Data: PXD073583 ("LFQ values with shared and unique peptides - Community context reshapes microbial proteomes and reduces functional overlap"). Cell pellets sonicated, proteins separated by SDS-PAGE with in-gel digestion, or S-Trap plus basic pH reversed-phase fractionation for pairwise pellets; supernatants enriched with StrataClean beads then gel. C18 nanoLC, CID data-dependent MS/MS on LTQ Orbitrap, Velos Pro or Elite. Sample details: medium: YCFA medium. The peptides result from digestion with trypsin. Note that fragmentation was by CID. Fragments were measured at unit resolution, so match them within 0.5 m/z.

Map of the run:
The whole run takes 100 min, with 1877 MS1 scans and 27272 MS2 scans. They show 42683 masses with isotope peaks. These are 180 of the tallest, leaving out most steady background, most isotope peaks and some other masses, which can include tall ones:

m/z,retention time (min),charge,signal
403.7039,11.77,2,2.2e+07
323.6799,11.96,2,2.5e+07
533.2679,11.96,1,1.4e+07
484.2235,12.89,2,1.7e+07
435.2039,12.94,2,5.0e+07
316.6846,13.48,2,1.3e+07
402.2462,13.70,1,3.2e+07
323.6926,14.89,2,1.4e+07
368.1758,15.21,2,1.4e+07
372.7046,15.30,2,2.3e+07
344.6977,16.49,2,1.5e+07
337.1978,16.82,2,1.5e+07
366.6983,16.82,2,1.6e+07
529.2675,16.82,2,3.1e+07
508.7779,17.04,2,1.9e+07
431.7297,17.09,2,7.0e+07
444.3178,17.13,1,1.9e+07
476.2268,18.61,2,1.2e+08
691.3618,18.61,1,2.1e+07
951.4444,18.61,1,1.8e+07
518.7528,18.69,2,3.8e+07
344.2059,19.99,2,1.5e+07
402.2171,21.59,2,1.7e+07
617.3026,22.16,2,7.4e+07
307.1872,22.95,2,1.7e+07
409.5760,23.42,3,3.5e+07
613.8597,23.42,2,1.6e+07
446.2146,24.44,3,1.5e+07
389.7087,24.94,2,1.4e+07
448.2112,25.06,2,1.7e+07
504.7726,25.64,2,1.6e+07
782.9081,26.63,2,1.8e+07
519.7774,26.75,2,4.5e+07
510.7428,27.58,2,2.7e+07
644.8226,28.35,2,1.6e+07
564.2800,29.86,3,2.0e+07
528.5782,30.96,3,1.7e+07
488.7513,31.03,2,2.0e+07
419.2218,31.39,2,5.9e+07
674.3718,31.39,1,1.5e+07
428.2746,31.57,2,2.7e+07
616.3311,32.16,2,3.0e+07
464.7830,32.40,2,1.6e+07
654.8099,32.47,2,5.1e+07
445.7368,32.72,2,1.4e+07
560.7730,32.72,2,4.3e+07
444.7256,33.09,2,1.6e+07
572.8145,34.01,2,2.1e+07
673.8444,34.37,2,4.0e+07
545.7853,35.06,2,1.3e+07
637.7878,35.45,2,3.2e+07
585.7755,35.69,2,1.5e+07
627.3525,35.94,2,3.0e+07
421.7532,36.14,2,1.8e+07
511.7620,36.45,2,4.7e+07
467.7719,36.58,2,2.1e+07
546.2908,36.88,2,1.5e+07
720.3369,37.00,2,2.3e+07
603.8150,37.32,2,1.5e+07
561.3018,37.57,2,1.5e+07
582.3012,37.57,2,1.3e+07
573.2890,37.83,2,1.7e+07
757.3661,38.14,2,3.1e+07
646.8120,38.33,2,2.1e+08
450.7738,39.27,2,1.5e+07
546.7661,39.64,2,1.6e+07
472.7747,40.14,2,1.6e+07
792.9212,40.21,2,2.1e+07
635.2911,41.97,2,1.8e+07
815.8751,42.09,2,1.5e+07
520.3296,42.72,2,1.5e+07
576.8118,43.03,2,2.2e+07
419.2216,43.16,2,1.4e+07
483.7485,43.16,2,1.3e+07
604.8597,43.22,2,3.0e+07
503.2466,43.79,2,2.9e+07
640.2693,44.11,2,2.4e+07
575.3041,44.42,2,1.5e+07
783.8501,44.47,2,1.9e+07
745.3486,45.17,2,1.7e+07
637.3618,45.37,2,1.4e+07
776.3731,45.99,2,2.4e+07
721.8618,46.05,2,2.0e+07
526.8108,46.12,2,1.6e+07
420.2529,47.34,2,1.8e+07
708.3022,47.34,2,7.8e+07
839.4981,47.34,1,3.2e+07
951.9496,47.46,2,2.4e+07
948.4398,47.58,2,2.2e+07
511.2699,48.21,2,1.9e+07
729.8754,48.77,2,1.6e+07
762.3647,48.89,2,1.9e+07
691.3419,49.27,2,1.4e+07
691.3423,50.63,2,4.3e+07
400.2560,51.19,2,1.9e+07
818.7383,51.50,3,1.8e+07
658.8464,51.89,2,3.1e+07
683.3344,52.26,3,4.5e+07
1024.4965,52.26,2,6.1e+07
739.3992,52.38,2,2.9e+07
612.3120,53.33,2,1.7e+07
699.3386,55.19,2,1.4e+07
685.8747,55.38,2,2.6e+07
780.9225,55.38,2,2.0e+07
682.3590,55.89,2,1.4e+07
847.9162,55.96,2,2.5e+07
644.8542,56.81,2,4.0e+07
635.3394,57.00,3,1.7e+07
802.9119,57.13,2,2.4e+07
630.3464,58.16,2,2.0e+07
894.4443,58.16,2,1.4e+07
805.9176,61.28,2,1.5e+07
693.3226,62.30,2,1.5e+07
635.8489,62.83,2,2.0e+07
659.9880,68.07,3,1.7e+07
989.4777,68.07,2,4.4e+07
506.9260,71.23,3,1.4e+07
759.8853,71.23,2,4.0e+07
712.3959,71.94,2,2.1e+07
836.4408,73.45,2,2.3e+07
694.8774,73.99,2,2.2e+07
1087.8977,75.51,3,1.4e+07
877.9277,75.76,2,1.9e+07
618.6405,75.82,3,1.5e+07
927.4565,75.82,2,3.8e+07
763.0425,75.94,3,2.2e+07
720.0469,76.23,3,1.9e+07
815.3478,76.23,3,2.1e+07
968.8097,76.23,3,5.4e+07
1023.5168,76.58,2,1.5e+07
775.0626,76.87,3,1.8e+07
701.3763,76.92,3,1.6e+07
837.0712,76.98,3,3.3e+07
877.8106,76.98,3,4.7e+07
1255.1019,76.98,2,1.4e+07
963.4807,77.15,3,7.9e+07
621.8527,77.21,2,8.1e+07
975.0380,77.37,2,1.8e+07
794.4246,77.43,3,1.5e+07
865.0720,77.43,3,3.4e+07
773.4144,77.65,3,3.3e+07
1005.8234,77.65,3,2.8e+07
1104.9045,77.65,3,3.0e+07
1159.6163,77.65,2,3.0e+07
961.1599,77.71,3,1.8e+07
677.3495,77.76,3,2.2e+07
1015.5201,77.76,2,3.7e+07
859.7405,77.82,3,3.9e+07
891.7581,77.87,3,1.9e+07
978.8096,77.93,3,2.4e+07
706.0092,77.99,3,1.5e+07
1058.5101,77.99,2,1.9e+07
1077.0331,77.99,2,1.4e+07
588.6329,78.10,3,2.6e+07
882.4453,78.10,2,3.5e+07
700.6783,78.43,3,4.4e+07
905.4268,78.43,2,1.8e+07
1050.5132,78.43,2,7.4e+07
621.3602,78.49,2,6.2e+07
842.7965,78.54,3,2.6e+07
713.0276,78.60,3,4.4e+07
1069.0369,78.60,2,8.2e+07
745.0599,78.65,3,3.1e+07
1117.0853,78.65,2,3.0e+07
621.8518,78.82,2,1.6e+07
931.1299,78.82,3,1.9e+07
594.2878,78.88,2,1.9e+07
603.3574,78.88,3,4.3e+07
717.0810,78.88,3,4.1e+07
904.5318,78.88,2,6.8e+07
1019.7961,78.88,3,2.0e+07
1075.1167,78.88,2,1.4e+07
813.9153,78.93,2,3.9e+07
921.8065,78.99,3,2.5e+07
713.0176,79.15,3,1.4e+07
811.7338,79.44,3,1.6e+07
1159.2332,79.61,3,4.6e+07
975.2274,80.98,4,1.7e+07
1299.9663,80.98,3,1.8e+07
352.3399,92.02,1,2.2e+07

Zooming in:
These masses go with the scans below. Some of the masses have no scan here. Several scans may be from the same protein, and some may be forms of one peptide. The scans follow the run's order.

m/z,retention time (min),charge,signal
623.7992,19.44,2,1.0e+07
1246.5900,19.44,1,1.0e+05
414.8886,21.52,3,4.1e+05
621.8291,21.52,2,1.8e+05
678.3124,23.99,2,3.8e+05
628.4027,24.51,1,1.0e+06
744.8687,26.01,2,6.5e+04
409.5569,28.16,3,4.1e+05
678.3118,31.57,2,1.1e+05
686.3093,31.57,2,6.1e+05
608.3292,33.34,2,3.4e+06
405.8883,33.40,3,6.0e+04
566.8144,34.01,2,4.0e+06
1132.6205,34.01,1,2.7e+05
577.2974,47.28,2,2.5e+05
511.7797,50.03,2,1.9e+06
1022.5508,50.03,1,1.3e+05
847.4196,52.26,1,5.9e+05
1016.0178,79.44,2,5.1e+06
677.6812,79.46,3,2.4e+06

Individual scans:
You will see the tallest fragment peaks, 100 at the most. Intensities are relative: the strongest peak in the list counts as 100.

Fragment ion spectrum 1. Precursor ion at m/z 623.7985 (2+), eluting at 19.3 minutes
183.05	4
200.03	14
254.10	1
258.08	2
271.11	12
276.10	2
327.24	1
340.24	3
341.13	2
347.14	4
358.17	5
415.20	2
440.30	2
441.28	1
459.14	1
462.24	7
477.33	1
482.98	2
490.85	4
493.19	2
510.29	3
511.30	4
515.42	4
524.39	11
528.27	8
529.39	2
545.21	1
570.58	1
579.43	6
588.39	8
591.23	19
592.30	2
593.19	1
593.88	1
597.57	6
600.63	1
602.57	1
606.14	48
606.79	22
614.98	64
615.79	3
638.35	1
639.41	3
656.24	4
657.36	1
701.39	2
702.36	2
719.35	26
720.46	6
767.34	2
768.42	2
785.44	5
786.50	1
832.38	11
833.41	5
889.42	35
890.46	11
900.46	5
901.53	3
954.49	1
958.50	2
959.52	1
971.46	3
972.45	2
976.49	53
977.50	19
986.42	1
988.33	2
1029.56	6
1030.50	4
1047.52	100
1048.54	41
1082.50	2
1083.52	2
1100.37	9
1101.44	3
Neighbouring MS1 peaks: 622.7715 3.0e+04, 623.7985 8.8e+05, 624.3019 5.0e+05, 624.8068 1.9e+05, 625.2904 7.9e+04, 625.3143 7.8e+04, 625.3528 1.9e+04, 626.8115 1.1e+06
Explained peaks:
y2 276.10
y3 347.14
y4 462.24
y5 591.23
y6 719.35
y7 832.38
y8 889.42
y9 976.49
y10 1047.52
y10++ 524.39
y11++ 588.39
b2 200.03
b3 271.11
b4 358.17
b6 528.27
b7 656.24
b8 785.44
b9 900.46
b10 971.46
b11 1100.37
y6-H2O 701.39
y6-NH3 702.36
y9-H2O 958.50
y10-H2O 1029.56
b2-NH3 183.05
b4-H2O 340.24
b6-H2O 510.29
b6-NH3 511.30
b7-NH3 639.41
b11-NH3 1083.52
prec-H2O++ 614.98
b6 iso1 529.39
y5 iso1 592.30
b7 iso1 657.36
y6 iso1 720.46
b8 iso1 786.50
y7 iso1 833.41
y8 iso1 890.46
b9 iso1 901.53
b10 iso1 972.45
y9 iso1 977.50
y10 iso1 1048.54
b11 iso1 1101.44
Candidate: AQASGLQEDAEK
ID confidence: 99%
Alternatives: nothing close
From: Uncharacterized conserved protein YaaN involved in tellurite resistance (SAMN02745229_02829, A0A1M5ZYL4, Butyrivibrio fibrisolvens)

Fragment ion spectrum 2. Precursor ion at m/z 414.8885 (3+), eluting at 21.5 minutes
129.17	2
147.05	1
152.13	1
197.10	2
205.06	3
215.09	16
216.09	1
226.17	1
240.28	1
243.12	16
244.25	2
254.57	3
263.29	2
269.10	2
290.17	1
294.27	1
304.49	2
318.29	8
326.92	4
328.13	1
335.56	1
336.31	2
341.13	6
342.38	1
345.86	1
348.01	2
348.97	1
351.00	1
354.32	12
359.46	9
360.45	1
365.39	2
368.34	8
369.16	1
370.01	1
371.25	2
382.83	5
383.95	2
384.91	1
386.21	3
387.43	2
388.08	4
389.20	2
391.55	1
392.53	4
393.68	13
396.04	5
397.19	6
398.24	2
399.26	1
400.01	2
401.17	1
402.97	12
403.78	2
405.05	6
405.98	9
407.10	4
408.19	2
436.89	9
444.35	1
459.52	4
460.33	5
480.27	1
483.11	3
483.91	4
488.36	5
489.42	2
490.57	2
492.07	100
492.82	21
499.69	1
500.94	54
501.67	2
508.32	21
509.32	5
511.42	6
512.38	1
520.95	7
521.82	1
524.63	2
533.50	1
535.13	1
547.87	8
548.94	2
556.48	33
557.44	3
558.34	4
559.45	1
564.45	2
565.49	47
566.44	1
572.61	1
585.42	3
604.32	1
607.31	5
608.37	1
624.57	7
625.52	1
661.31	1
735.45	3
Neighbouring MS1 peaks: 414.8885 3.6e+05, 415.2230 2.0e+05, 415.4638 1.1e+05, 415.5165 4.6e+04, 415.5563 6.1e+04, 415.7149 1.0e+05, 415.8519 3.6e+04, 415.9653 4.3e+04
Explained peaks:
y5 607.31
y7++ 436.89
y8++ 500.94
y9++ 565.49
b2 243.12
b3 371.25
y9-H2O++ 556.48
b3-NH3 354.32
a2 215.09
b6-H2O++ or y6-H2O++ 359.46
y4 or b4 508.32
y5 iso1 608.37
Candidate: LEQHQVTLM[Oxidation]K
ID confidence: 99%
Alternatives: nothing close
From: Uncharacterized conserved protein YaaN involved in tellurite resistance (SAMN02745229_02829, A0A1M5ZYL4, Butyrivibrio fibrisolvens)

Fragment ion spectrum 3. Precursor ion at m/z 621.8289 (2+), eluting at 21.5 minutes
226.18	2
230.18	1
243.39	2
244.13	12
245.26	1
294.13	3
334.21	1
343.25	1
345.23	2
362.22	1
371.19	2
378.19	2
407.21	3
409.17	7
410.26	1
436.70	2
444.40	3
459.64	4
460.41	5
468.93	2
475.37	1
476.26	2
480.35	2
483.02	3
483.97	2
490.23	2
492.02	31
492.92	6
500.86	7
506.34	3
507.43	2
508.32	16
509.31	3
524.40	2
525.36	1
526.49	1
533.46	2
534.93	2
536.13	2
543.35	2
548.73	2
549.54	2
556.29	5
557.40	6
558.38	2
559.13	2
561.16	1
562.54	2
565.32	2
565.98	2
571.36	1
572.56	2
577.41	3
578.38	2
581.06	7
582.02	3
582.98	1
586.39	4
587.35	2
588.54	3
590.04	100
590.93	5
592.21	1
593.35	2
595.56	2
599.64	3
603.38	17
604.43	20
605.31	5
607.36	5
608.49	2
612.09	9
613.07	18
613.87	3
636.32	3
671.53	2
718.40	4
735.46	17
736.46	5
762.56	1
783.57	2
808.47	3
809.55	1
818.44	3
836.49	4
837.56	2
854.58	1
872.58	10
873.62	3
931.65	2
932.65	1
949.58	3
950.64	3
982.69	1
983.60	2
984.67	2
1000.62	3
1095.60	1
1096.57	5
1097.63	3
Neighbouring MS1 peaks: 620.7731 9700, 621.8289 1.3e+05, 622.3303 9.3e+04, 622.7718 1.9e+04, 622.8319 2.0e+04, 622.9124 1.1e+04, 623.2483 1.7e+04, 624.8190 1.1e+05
The same neutral mass as scan 2, in a different charge state and at about the same time. Recurring here: that scan's y5, y8++ and y9++.
Explained peaks:
y2 294.13
y3 407.21
y5 607.36
y7 872.58
y8 1000.62
y8++ 500.86
y9++ 565.32
b5 636.32
b7 836.49
b8 949.58
b9 1096.57
y8-NH3 983.60
y8-H2O++ 492.02
b7-H2O 818.44
a4 480.35
a7 808.47
b4 or y4 508.32
y6 or b6 735.46
prec-H2O++ 613.07
y5 iso1 608.49
b7 iso1 837.56
y7 iso1 873.62
b8 iso1 950.64
y8-NH3 iso1 984.67
b9 iso1 1097.63
Candidate: LEQHQVTLM[Oxidation]K
ID confidence: 99%
Alternatives: nothing close
From: Uncharacterized conserved protein YaaN involved in tellurite resistance (SAMN02745229_02829, A0A1M5ZYL4, Butyrivibrio fibrisolvens)

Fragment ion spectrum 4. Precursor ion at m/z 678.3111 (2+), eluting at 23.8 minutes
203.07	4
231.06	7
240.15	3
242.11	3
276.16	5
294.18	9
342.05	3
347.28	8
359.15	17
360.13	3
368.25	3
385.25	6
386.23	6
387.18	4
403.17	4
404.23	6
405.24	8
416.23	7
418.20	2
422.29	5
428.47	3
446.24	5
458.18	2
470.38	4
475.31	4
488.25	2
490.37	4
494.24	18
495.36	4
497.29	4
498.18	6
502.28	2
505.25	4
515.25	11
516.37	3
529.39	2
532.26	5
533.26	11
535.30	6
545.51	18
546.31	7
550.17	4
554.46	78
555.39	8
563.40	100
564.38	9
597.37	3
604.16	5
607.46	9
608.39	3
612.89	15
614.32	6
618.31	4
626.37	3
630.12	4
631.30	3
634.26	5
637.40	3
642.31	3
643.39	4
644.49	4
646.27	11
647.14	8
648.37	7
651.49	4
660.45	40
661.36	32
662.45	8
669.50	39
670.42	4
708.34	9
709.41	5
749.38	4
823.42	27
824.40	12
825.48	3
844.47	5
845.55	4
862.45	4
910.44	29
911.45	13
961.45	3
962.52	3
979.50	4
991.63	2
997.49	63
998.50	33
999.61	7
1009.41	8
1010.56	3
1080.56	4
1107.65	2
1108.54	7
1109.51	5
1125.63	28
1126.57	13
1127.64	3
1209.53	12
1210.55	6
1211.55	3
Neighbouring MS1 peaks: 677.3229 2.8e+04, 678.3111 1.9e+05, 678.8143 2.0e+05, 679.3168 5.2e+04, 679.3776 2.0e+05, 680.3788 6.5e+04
Explained peaks:
y2 276.16
y3 347.28
y4 494.24
y5 607.46
y6 708.34
y7 823.42
y8 910.44
y9 997.49
y10 1125.63
y10++ 563.40
y11++ 612.89
b2 231.06
b3 359.15
b4 446.24
b5 533.26
b7 749.38
b8 862.45
b9 1009.41
b10 1080.56
b11 1209.53
y9-H2O 979.50
y10-NH3 1108.54
y10-H2O++ 554.46
b5-H2O 515.25
b8-H2O 844.47
a2 203.07
a4 418.20
a5 505.25
prec-H2O++ 669.50
b3 iso1 360.13
y4 iso1 495.36
y5 iso1 608.39
y6 iso1 709.41
y7 iso1 824.40
y8 iso1 911.45
y9 iso1 998.50
b9 iso1 1010.56
y10-NH3 iso1 1109.51
y10 iso1 1126.57
b11 iso1 1210.55
Candidate: MVQSSDTIM[Oxidation]AEK
ID confidence: 99%
Alternatives: nothing close
From: Uncharacterized conserved protein YaaN involved in tellurite resistance (SAMN02745229_02829, A0A1M5ZYL4, Butyrivibrio fibrisolvens)

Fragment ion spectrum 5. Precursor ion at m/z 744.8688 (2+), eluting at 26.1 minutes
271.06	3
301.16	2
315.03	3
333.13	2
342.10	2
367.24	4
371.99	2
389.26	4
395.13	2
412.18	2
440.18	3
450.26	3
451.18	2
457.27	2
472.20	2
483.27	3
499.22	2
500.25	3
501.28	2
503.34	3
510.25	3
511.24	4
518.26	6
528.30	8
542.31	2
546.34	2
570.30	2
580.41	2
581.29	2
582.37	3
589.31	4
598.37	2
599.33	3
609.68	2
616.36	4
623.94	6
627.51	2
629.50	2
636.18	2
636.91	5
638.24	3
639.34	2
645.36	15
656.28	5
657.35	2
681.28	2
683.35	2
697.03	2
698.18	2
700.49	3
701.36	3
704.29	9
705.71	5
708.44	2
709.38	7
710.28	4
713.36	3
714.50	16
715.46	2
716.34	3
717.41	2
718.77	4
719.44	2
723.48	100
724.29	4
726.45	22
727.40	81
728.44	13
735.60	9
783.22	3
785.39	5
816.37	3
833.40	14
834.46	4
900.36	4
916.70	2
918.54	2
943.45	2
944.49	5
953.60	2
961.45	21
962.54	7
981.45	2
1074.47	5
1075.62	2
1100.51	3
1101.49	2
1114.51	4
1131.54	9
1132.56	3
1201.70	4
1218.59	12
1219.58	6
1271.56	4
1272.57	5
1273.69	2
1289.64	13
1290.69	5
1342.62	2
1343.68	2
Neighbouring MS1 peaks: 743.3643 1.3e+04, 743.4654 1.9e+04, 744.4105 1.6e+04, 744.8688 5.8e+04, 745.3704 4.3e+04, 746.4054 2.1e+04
Against scan 1, the neutral mass is about 242.14 Da heavier. The peaks in common include scan 1's b3, b6, b7, b8, b9 and b11. Shifted by that mass: scan 1's y2 to 518.26 (y4 here), y3 to 589.31 (y5 here), y4 to 704.29 (y6 here), y5 to 833.40 (y7 here), y6 to 961.45 (y8 here).
Explained peaks:
y3 389.26
y4 518.26
y5 589.31
y6 704.29
y7 833.40
y8 961.45
y9 1074.47
y10 1131.54
y11 1218.59
y12 1289.64
y12++ 645.36
y13++ 709.38
b3 271.06
b6 528.30
b7 656.28
b8 785.39
b9 900.36
b11 1100.51
b12 1271.56
b13 1342.62
y7-NH3 816.37
y8-NH3 944.49
y10-NH3 1114.51
y12-NH3 1272.57
b6-H2O 510.25
b6-NH3 511.24
b7-H2O 638.24
prec-H2O++ 735.60
b7 iso1 657.35
y7 iso1 834.46
y8 iso1 962.54
y9 iso1 1075.62
b11 iso1 1101.49
y10 iso1 1132.56
y11 iso1 1219.58
y12-NH3 iso1 1273.69
y12 iso1 1290.69
b13 iso1 1343.68
Candidate: AQASGLQEDAEK[Carbamyl]AK
ID confidence: 90%
Alternatives: nothing close
From: Uncharacterized conserved protein YaaN involved in tellurite resistance (SAMN02745229_02829, A0A1M5ZYL4, Butyrivibrio fibrisolvens)

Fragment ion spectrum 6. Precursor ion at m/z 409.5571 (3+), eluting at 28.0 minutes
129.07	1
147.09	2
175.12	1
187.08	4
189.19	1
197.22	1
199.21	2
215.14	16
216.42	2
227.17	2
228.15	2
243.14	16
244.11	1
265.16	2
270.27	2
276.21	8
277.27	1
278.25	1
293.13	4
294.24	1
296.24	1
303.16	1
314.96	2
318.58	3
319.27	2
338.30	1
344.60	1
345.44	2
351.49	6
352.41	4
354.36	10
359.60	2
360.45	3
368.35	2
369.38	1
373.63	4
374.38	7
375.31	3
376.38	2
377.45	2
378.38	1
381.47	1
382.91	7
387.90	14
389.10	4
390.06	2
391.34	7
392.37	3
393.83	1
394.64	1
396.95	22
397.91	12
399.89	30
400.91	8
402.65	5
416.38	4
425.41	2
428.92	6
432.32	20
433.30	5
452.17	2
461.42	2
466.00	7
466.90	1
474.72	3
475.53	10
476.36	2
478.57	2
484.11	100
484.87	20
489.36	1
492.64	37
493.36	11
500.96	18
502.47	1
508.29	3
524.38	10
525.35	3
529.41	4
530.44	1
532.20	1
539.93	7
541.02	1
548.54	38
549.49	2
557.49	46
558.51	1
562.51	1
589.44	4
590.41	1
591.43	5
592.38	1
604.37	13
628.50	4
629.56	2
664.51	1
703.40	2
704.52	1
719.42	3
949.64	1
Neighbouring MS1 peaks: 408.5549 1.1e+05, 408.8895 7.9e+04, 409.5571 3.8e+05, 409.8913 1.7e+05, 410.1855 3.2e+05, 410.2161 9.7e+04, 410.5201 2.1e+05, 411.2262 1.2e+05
Compared with scan 3, this peptide measures about 15.99 Da lighter. Shifted by that mass, divided by the ion's charge: scan 3's y3 to 391.34, y5 to 591.43, y9++ to 557.49.
Explained peaks:
y3 391.34
y5 591.43
y6 719.42
y6++ 360.45
y7++ 428.92
y9++ 557.49
b2 243.14
b4 508.29
b6++ 368.35
b8++ 475.53
y8-H2O++ 484.11
y9-H2O++ 548.54
b3-NH3 354.36
a2 215.14
y8++ or y4 492.64
y3 iso1 392.37
y5 iso1 592.38
Candidate: LEQHQVTLMK
ID confidence: 99%
Alternatives: nothing close
From: Uncharacterized conserved protein YaaN involved in tellurite resistance (SAMN02745229_02829, A0A1M5ZYL4, Butyrivibrio fibrisolvens)

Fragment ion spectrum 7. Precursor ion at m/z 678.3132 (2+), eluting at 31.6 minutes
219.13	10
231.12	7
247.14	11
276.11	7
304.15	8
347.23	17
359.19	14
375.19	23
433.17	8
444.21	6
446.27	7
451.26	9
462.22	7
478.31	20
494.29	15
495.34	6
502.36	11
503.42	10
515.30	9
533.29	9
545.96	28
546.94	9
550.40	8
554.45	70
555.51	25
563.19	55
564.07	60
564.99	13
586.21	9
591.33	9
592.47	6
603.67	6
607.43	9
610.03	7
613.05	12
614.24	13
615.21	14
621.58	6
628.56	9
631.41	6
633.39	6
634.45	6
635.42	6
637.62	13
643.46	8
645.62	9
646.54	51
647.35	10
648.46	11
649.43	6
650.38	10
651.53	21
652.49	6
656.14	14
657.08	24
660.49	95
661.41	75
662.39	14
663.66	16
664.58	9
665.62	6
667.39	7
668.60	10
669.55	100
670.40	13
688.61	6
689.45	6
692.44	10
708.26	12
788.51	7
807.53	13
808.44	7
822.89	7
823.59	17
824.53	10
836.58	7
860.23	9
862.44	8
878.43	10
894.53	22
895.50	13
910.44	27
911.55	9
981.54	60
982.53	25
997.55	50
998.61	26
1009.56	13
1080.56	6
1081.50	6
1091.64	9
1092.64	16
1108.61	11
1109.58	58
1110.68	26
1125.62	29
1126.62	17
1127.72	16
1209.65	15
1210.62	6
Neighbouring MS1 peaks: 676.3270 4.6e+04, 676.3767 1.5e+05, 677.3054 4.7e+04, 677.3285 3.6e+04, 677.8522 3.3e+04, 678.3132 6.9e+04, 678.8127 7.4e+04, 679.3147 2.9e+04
The same precursor as scan 4, but 8 min later. Recurring here: that scan's y4, y5, y7, y8, y9, y10, y10++ and y11++.
Explained peaks:
y2 276.11
y3 347.23
y4 494.29
y5 607.43
y7 823.59
y8 910.44
y9 997.55
y10 1125.62
y10++ 563.19
y11++ 613.05
b2 231.12
b3 359.19
b4 446.27
b5 533.29
b6 648.46
b8 862.44
b9 1009.56
b10 1080.56
b11 1209.65
y10-NH3 1108.61
y10-H2O++ 554.45
b5-H2O 515.30
b6-NH3 631.41
prec-H2O++ 669.55
y4 iso1 495.34
b6 iso1 649.43
y7 iso1 824.53
y8 iso1 911.55
y9 iso1 998.61
y10 iso1 1126.62
b11 iso1 1210.62
Candidate: MVQSSDTIM[Oxidation]AEK
ID confidence: 70%
Alternatives: M[Oxidation]VQSSDTIMAEK, probability 30%
From: Uncharacterized conserved protein YaaN involved in tellurite resistance (SAMN02745229_02829, A0A1M5ZYL4, Butyrivibrio fibrisolvens)

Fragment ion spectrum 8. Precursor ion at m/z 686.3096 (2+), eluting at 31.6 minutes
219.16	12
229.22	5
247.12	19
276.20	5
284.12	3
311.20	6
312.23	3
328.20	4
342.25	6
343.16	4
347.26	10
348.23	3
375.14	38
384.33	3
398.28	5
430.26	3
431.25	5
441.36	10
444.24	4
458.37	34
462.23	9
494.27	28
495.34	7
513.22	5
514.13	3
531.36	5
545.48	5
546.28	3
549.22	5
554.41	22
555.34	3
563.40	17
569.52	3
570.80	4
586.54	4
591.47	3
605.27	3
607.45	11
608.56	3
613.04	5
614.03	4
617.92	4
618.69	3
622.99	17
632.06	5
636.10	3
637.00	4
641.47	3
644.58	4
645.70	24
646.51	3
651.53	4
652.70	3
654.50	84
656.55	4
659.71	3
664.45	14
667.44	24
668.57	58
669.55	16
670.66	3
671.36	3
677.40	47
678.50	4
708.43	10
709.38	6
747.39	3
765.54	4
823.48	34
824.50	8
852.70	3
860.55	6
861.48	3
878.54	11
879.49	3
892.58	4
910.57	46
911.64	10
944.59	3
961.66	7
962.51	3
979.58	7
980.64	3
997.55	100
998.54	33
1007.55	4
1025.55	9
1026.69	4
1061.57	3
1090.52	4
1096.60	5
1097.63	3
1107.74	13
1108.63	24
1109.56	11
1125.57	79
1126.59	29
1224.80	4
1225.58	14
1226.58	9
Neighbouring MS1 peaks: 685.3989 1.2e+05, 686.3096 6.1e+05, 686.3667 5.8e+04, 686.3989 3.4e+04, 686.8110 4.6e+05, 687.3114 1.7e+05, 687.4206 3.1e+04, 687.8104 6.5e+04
Compared with scan 4, this peptide measures about 16.00 Da heavier. The peaks in common include scan 4's y4, y5, y6, y7, y8, y9, y10 and y10++. Shifted by that mass: that scan's b2 to 247.12, b3 to 375.14, b4 to 462.23, b5 to 549.22, b8 to 878.54.
Explained peaks:
y2 276.20
y4 494.27
y5 607.45
y6 708.43
y7 823.48
y8 910.57
y9 997.55
y10 1125.57
y10++ 563.40
b2 247.12
b3 375.14
b4 462.23
b5 549.22
b6 664.45
b8 878.54
b9 1025.55
b10 1096.60
b11 1225.58
y9-H2O 979.58
y10-NH3 1108.63
y10-H2O++ 554.41
b2-H2O 229.22
b4-H2O 444.24
b5-H2O 531.36
b7-H2O 747.39
b8-H2O 860.55
b9-H2O 1007.55
a2 219.16
y3 or a3 347.26
prec-H2O++ 677.40
y4 iso1 495.34
y5 iso1 608.56
y7 iso1 824.50
b8 iso1 879.49
y8 iso1 911.64
y9-H2O iso1 980.64
y9 iso1 998.54
b9 iso1 1026.69
b10 iso1 1097.63
y10-NH3 iso1 1109.56
y10 iso1 1126.59
b11 iso1 1226.58
Candidate: M[Oxidation]VQSSDTIM[Oxidation]AEK
ID confidence: 99%
Alternatives: nothing close
From: Uncharacterized conserved protein YaaN involved in tellurite resistance (SAMN02745229_02829, A0A1M5ZYL4, Butyrivibrio fibrisolvens)

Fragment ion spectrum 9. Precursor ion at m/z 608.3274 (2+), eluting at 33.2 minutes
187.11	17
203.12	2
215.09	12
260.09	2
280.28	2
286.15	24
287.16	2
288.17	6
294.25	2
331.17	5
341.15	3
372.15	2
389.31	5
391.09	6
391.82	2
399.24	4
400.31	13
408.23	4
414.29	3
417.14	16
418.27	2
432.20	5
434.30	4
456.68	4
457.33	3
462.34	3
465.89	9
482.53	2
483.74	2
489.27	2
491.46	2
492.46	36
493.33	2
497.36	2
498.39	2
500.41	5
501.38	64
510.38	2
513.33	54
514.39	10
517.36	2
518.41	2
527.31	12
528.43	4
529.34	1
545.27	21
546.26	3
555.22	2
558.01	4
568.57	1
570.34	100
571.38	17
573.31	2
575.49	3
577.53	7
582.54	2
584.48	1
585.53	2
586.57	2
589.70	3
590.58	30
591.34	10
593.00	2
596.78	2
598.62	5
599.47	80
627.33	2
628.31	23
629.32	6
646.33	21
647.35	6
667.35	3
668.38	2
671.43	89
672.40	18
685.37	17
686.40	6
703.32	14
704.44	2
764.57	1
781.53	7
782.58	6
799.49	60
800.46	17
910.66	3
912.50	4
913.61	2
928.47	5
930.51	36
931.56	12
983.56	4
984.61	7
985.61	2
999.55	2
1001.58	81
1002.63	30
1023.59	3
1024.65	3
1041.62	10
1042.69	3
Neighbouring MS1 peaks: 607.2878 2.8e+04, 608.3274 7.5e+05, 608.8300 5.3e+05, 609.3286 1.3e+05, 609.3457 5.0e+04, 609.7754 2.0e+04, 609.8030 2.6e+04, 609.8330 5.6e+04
Explained peaks:
y2 288.17
y4 513.33
y5 570.34
y6 671.43
y7 799.49
y7++ 400.31
y8 930.51
y8++ 465.89
y9 1001.58
y9++ 501.38
b2 215.09
b3 286.15
b4 417.14
b5 545.27
b6 646.33
b7 703.32
b9 928.47
b10 1041.62
y7-H2O 781.53
y8-H2O 912.50
y9-H2O 983.56
y9-H2O++ 492.46
b5-H2O 527.31
b6-H2O 628.31
b7-H2O 685.37
b10-H2O 1023.59
a2 187.11
a4 389.31
prec-H2O++ 599.47
b4 iso1 418.27
y4 iso1 514.39
b5-H2O iso1 528.43
b5 iso1 546.26
y5 iso1 571.38
b6 iso1 647.35
y6 iso1 672.40
b7 iso1 704.44
y8-H2O iso1 913.61
y8 iso1 931.56
y9 iso1 1002.63
b10 iso1 1042.69
Candidate: TIAMQTGPQIR
ID confidence: 99%
Alternatives: nothing close
From: Uncharacterized conserved protein YaaN involved in tellurite resistance (SAMN02745229_02829, A0A1M5ZYL4, Butyrivibrio fibrisolvens)

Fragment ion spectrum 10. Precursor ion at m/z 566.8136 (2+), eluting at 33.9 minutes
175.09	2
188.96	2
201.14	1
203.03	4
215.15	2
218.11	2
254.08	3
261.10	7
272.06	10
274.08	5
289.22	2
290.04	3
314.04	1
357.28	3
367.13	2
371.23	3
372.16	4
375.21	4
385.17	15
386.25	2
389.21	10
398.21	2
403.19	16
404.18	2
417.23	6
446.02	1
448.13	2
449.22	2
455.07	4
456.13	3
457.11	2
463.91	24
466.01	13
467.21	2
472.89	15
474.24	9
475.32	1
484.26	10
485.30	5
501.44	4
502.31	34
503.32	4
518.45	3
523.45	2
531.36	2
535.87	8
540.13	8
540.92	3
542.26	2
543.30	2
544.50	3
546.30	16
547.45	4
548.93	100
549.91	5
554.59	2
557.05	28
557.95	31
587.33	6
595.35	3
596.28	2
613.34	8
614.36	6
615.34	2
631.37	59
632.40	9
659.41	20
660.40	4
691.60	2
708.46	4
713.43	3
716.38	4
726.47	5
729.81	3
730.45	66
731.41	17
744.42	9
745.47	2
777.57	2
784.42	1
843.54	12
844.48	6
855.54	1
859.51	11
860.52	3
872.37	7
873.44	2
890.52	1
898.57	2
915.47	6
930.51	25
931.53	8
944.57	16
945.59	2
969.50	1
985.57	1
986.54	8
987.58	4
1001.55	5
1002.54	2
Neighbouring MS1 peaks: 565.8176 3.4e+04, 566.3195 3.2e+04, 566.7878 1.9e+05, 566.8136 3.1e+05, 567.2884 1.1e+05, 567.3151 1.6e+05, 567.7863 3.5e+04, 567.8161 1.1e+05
Explained peaks:
y2 261.10
y3 389.21
y5 631.37
y6 730.45
y7 843.54
y8 944.57
y8++ 472.89
b4 403.19
b7 744.42
b9 986.54
y3-H2O 371.23
y3-NH3 372.16
y6-NH3 713.43
y8-H2O++ 463.91
b3-H2O 272.06
b4-H2O 385.17
b7-H2O 726.47
a4 375.21
b5-H2O or y4-H2O 484.26
y4 or b5 502.31
b6-H2O or y5-H2O 613.34
prec-H2O++ 557.95
b4-H2O iso1 386.25
b4 iso1 404.18
y5 iso1 632.40
y6 iso1 731.41
b7 iso1 745.47
y8 iso1 945.59
b9 iso1 987.58
Candidate: STTLVELQNK
ID confidence: 99%
Alternatives: nothing close
From: Uncharacterized conserved protein YaaN involved in tellurite resistance (SAMN02745229_02829, A0A1M5ZYL4, Butyrivibrio fibrisolvens)

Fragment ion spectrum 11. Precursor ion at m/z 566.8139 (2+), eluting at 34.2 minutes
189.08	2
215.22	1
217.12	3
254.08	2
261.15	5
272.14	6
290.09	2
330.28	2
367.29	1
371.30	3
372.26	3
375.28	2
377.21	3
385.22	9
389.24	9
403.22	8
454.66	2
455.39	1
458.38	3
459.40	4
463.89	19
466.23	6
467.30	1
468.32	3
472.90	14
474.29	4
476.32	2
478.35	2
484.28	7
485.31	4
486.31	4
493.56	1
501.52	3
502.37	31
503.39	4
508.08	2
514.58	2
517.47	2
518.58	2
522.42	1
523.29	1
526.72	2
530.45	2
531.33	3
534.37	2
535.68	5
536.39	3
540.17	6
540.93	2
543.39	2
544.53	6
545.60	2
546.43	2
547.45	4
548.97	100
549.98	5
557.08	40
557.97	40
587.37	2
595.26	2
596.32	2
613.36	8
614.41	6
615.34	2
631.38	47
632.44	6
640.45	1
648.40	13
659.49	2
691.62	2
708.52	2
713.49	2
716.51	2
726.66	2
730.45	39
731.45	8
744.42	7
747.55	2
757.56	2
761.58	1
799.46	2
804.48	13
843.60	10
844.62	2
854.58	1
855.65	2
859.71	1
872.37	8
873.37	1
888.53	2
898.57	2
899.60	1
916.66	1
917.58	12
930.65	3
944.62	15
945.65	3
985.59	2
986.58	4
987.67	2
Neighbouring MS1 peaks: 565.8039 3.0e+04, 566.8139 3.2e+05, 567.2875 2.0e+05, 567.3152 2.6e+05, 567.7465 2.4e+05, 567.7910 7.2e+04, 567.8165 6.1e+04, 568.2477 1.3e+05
The same precursor as scan 10 and at about the same time. Shared peaks include that scan's b9, y2, y3, y5, y6, y7, y8 and y8++.
Explained peaks:
y2 261.15
y3 389.24
y5 631.38
y6 730.45
y7 843.60
y8 944.62
y8++ 472.90
b2 189.08
b4 403.22
b7 744.42
b8 872.37
b9 986.58
y3-H2O 371.30
y3-NH3 372.26
y6-NH3 713.49
y8-H2O++ 463.89
b3-H2O 272.14
b4-H2O 385.22
a5 474.29
y4 or b5 502.37
y5 iso1 632.44
y6 iso1 731.45
y7 iso1 844.62
b8 iso1 873.37
y8 iso1 945.65
b9 iso1 987.67
Candidate: STTLVELQNK
ID confidence: 99%
Alternatives: nothing close
From: Uncharacterized conserved protein YaaN involved in tellurite resistance (SAMN02745229_02829, A0A1M5ZYL4, Butyrivibrio fibrisolvens)

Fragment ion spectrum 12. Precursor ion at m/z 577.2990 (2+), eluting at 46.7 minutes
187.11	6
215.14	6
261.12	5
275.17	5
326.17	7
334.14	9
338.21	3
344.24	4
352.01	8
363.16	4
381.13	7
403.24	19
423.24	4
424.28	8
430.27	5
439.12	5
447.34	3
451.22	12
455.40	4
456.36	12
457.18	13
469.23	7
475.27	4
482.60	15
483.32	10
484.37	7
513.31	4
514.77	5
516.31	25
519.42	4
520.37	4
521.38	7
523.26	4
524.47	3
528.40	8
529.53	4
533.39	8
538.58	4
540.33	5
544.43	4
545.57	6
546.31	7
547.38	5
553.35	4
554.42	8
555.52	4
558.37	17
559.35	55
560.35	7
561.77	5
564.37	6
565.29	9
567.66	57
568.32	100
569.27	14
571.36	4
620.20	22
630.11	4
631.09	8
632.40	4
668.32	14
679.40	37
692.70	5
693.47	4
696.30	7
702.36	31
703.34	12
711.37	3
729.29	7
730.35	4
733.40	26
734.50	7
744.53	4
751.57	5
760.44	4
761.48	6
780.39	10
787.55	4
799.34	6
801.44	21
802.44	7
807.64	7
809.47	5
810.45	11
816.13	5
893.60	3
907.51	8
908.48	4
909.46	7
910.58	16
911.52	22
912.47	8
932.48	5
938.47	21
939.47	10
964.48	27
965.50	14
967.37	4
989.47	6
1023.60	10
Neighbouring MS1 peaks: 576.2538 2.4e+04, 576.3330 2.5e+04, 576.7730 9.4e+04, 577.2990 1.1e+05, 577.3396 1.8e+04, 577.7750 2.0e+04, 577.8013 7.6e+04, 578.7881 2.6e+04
Explained peaks:
y3 275.17
y4 403.24
y5 516.31
y6 679.40
y7 810.45
y8 911.52
y8++ 456.36
b3 344.24
b4 475.27
y2-NH3 187.11
b3-H2O 326.17
b4-H2O 457.18
b5-H2O 620.20
b6-H2O 733.40
b8-H2O 932.48
b9-H2O 989.47
a2 215.14
prec-H2O++ 568.32
b6-H2O iso1 734.50
y8 iso1 912.47
Candidate: ELTMYIQAGK
ID confidence: 90%
Alternatives: nothing close
From: Uncharacterized conserved protein YaaN involved in tellurite resistance (SAMN02745229_02829, A0A1M5ZYL4, Butyrivibrio fibrisolvens)

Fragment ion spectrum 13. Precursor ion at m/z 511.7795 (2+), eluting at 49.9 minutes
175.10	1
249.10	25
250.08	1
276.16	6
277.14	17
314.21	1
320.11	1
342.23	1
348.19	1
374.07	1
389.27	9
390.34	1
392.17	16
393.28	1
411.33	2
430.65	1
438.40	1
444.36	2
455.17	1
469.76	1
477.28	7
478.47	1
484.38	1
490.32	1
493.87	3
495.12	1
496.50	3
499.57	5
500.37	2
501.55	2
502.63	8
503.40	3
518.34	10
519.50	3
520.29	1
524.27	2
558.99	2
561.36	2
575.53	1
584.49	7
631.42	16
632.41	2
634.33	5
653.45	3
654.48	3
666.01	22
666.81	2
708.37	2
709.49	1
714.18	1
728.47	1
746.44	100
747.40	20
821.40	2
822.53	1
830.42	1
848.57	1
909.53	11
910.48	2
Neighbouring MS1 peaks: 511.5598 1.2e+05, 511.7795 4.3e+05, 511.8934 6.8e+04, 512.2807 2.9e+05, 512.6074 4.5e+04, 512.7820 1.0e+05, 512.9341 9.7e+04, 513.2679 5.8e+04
Explained peaks:
y2 276.16
y3 389.27
y4 518.34
y5 631.42
y6 746.44
y7 909.53
b2 277.14
b3 392.17
b5 634.33
a2 249.10
a4 477.28
y3 iso1 390.34
b3 iso1 393.28
y4 iso1 519.50
y5 iso1 632.41
y7 iso1 910.48
Candidate: IYDLELTR
ID confidence: 98%
Alternatives: nothing close
From: Uncharacterized conserved protein YaaN involved in tellurite resistance (SAMN02745229_02829, A0A1M5ZYL4, Butyrivibrio fibrisolvens)

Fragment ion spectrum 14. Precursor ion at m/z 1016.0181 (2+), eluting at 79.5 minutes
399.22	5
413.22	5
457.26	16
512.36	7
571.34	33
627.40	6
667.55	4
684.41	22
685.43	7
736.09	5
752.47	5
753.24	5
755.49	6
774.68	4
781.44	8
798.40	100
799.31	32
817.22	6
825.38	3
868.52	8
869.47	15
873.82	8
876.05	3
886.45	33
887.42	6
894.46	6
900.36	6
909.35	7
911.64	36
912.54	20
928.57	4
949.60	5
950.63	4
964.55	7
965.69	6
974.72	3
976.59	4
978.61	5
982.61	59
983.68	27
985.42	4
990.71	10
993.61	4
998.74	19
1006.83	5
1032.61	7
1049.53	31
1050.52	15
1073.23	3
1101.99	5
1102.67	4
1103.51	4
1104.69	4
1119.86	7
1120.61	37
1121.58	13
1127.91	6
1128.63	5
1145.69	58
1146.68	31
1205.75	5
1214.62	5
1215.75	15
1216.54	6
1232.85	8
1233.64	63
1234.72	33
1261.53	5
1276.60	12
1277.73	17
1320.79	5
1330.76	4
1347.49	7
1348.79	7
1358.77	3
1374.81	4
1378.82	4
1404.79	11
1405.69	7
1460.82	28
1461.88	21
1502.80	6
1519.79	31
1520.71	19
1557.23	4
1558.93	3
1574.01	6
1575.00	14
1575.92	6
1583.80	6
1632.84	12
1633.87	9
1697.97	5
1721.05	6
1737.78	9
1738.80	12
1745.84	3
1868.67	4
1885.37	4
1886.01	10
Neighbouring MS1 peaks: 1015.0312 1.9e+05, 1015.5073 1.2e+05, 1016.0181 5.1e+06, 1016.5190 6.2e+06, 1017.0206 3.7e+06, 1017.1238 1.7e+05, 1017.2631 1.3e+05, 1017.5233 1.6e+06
Explained peaks:
y3 457.26
y4 571.34
y5 684.41
y6 798.40
y7 911.64
y8 982.61
y9 1145.69
y10 1276.60
y11 1404.79
y12 1519.79
y13 1632.84
y14++ 873.82
b4 399.22
b5 512.36
b6 627.40
b7 755.49
b8 886.45
b9 1049.53
b10 1120.61
b11 1233.64
b13 1460.82
b14 1575.00
b15 1737.78
y6-NH3 781.44
y7-NH3 894.46
y8-H2O 964.55
y9-NH3 1128.63
y12-NH3 1502.80
b8-H2O 868.52
b8-NH3 869.47
b9-NH3 1032.61
b10-H2O 1102.67
b10-NH3 1103.51
b11-H2O 1215.75
b12-NH3 1330.76
a11 1205.75
y5 iso1 685.43
y6 iso1 799.31
b8 iso1 887.42
y7 iso1 912.54
y8 iso1 983.68
b9 iso1 1050.52
b10 iso1 1121.58
y9 iso1 1146.68
b11 iso1 1234.72
y11 iso1 1405.69
b13 iso1 1461.88
y12 iso1 1520.71
b14 iso1 1575.92
y13 iso1 1633.87
Candidate: DVALLDQMYALNLNYFK
ID confidence: 99%
Alternatives: nothing close
From: Uncharacterized conserved protein YaaN involved in tellurite resistance (SAMN02745229_02829, A0A1M5ZYL4, Butyrivibrio fibrisolvens)

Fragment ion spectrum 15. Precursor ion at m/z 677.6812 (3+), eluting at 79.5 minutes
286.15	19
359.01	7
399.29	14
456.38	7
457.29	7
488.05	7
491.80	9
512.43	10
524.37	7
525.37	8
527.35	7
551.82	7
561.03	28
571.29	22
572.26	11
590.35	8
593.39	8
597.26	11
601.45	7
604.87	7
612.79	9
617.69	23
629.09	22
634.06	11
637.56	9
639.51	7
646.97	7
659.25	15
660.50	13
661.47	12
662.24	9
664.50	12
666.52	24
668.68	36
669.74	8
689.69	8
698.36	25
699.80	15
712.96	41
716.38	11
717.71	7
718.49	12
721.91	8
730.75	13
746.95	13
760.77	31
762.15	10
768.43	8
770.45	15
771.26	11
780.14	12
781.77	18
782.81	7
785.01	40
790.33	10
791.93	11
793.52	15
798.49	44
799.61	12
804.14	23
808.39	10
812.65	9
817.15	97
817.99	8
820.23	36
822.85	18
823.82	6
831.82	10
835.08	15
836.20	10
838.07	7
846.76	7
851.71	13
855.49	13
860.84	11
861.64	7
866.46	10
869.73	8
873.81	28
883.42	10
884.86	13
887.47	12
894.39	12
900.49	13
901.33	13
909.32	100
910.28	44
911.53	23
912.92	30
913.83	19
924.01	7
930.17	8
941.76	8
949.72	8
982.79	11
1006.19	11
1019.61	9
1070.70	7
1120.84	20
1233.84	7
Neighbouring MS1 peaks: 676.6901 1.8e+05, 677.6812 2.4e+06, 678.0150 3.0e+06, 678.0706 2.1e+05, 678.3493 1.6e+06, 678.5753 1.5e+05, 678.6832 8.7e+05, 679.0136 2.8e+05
The same neutral mass as scan 14, at another charge and at about the same time. Shared peaks include that scan's b4, y3, y4, y6 and y7.
Explained peaks:
y3 457.29
y4 571.29
y6 798.49
y7 911.53
y7++ 456.38
y8++ 491.80
y12++ 760.77
y13++ 817.15
y15++ 909.32
b3 286.15
b4 399.29
b9++ 525.37
b10++ 561.03
b15++ 869.73
y16-H2O++ 949.72
b10-H2O++ 551.82
y4 iso1 572.26
y6 iso1 799.61
Candidate: DVALLDQMYALNLNYFK
ID confidence: 99%
Alternatives: nothing close
From: Uncharacterized conserved protein YaaN involved in tellurite resistance (SAMN02745229_02829, A0A1M5ZYL4, Butyrivibrio fibrisolvens)

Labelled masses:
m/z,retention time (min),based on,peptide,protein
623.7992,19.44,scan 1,AQASGLQEDAEK,Uncharacterized conserved protein YaaN involved in tellurite resistance (A0A1M5ZYL4)
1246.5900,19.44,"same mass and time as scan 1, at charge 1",AQASGLQEDAEK,Uncharacterized conserved protein YaaN involved in tellurite resistance (A0A1M5ZYL4)
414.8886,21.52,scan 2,LEQHQVTLM[Oxidation]K,Uncharacterized conserved protein YaaN involved in tellurite resistance (A0A1M5ZYL4)
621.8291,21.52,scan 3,LEQHQVTLM[Oxidation]K,Uncharacterized conserved protein YaaN involved in tellurite resistance (A0A1M5ZYL4)
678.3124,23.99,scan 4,MVQSSDTIM[Oxidation]AEK,Uncharacterized conserved protein YaaN involved in tellurite resistance (A0A1M5ZYL4)
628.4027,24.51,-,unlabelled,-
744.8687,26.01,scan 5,AQASGLQEDAEK[Carbamyl]AK,Uncharacterized conserved protein YaaN involved in tellurite resistance (A0A1M5ZYL4)
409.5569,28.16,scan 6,LEQHQVTLMK,Uncharacterized conserved protein YaaN involved in tellurite resistance (A0A1M5ZYL4)
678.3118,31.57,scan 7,MVQSSDTIM[Oxidation]AEK (site uncertain),Uncharacterized conserved protein YaaN involved in tellurite resistance (A0A1M5ZYL4)
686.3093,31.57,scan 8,M[Oxidation]VQSSDTIM[Oxidation]AEK,Uncharacterized conserved protein YaaN involved in tellurite resistance (A0A1M5ZYL4)
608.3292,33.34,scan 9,TIAMQTGPQIR,Uncharacterized conserved protein YaaN involved in tellurite resistance (A0A1M5ZYL4)
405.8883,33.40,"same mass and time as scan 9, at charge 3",TIAMQTGPQIR,Uncharacterized conserved protein YaaN involved in tellurite resistance (A0A1M5ZYL4)
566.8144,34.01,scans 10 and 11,STTLVELQNK,Uncharacterized conserved protein YaaN involved in tellurite resistance (A0A1M5ZYL4)
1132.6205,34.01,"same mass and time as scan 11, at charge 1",STTLVELQNK,Uncharacterized conserved protein YaaN involved in tellurite resistance (A0A1M5ZYL4)
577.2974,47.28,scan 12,ELTMYIQAGK,Uncharacterized conserved protein YaaN involved in tellurite resistance (A0A1M5ZYL4)
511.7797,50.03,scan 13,IYDLELTR,Uncharacterized conserved protein YaaN involved in tellurite resistance (A0A1M5ZYL4)
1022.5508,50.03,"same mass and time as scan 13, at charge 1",IYDLELTR,Uncharacterized conserved protein YaaN involved in tellurite resistance (A0A1M5ZYL4)
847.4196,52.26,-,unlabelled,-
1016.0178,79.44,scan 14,DVALLDQMYALNLNYFK,Uncharacterized conserved protein YaaN involved in tellurite resistance (A0A1M5ZYL4)
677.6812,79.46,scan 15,DVALLDQMYALNLNYFK,Uncharacterized conserved protein YaaN involved in tellurite resistance (A0A1M5ZYL4)

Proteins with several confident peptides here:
- Scans 1, 2, 3, 4, 5, 6, 7, 8, 9, 10, 11, 12, 13, 14 and 15: 9 peptides of Uncharacterized conserved protein YaaN involved in tellurite resistance (SAMN02745229_02829, A0A1M5ZYL4, Butyrivibrio fibrisolvens). These scans cover residues 159-195, 203-226 and 239-269 of its 389 residues.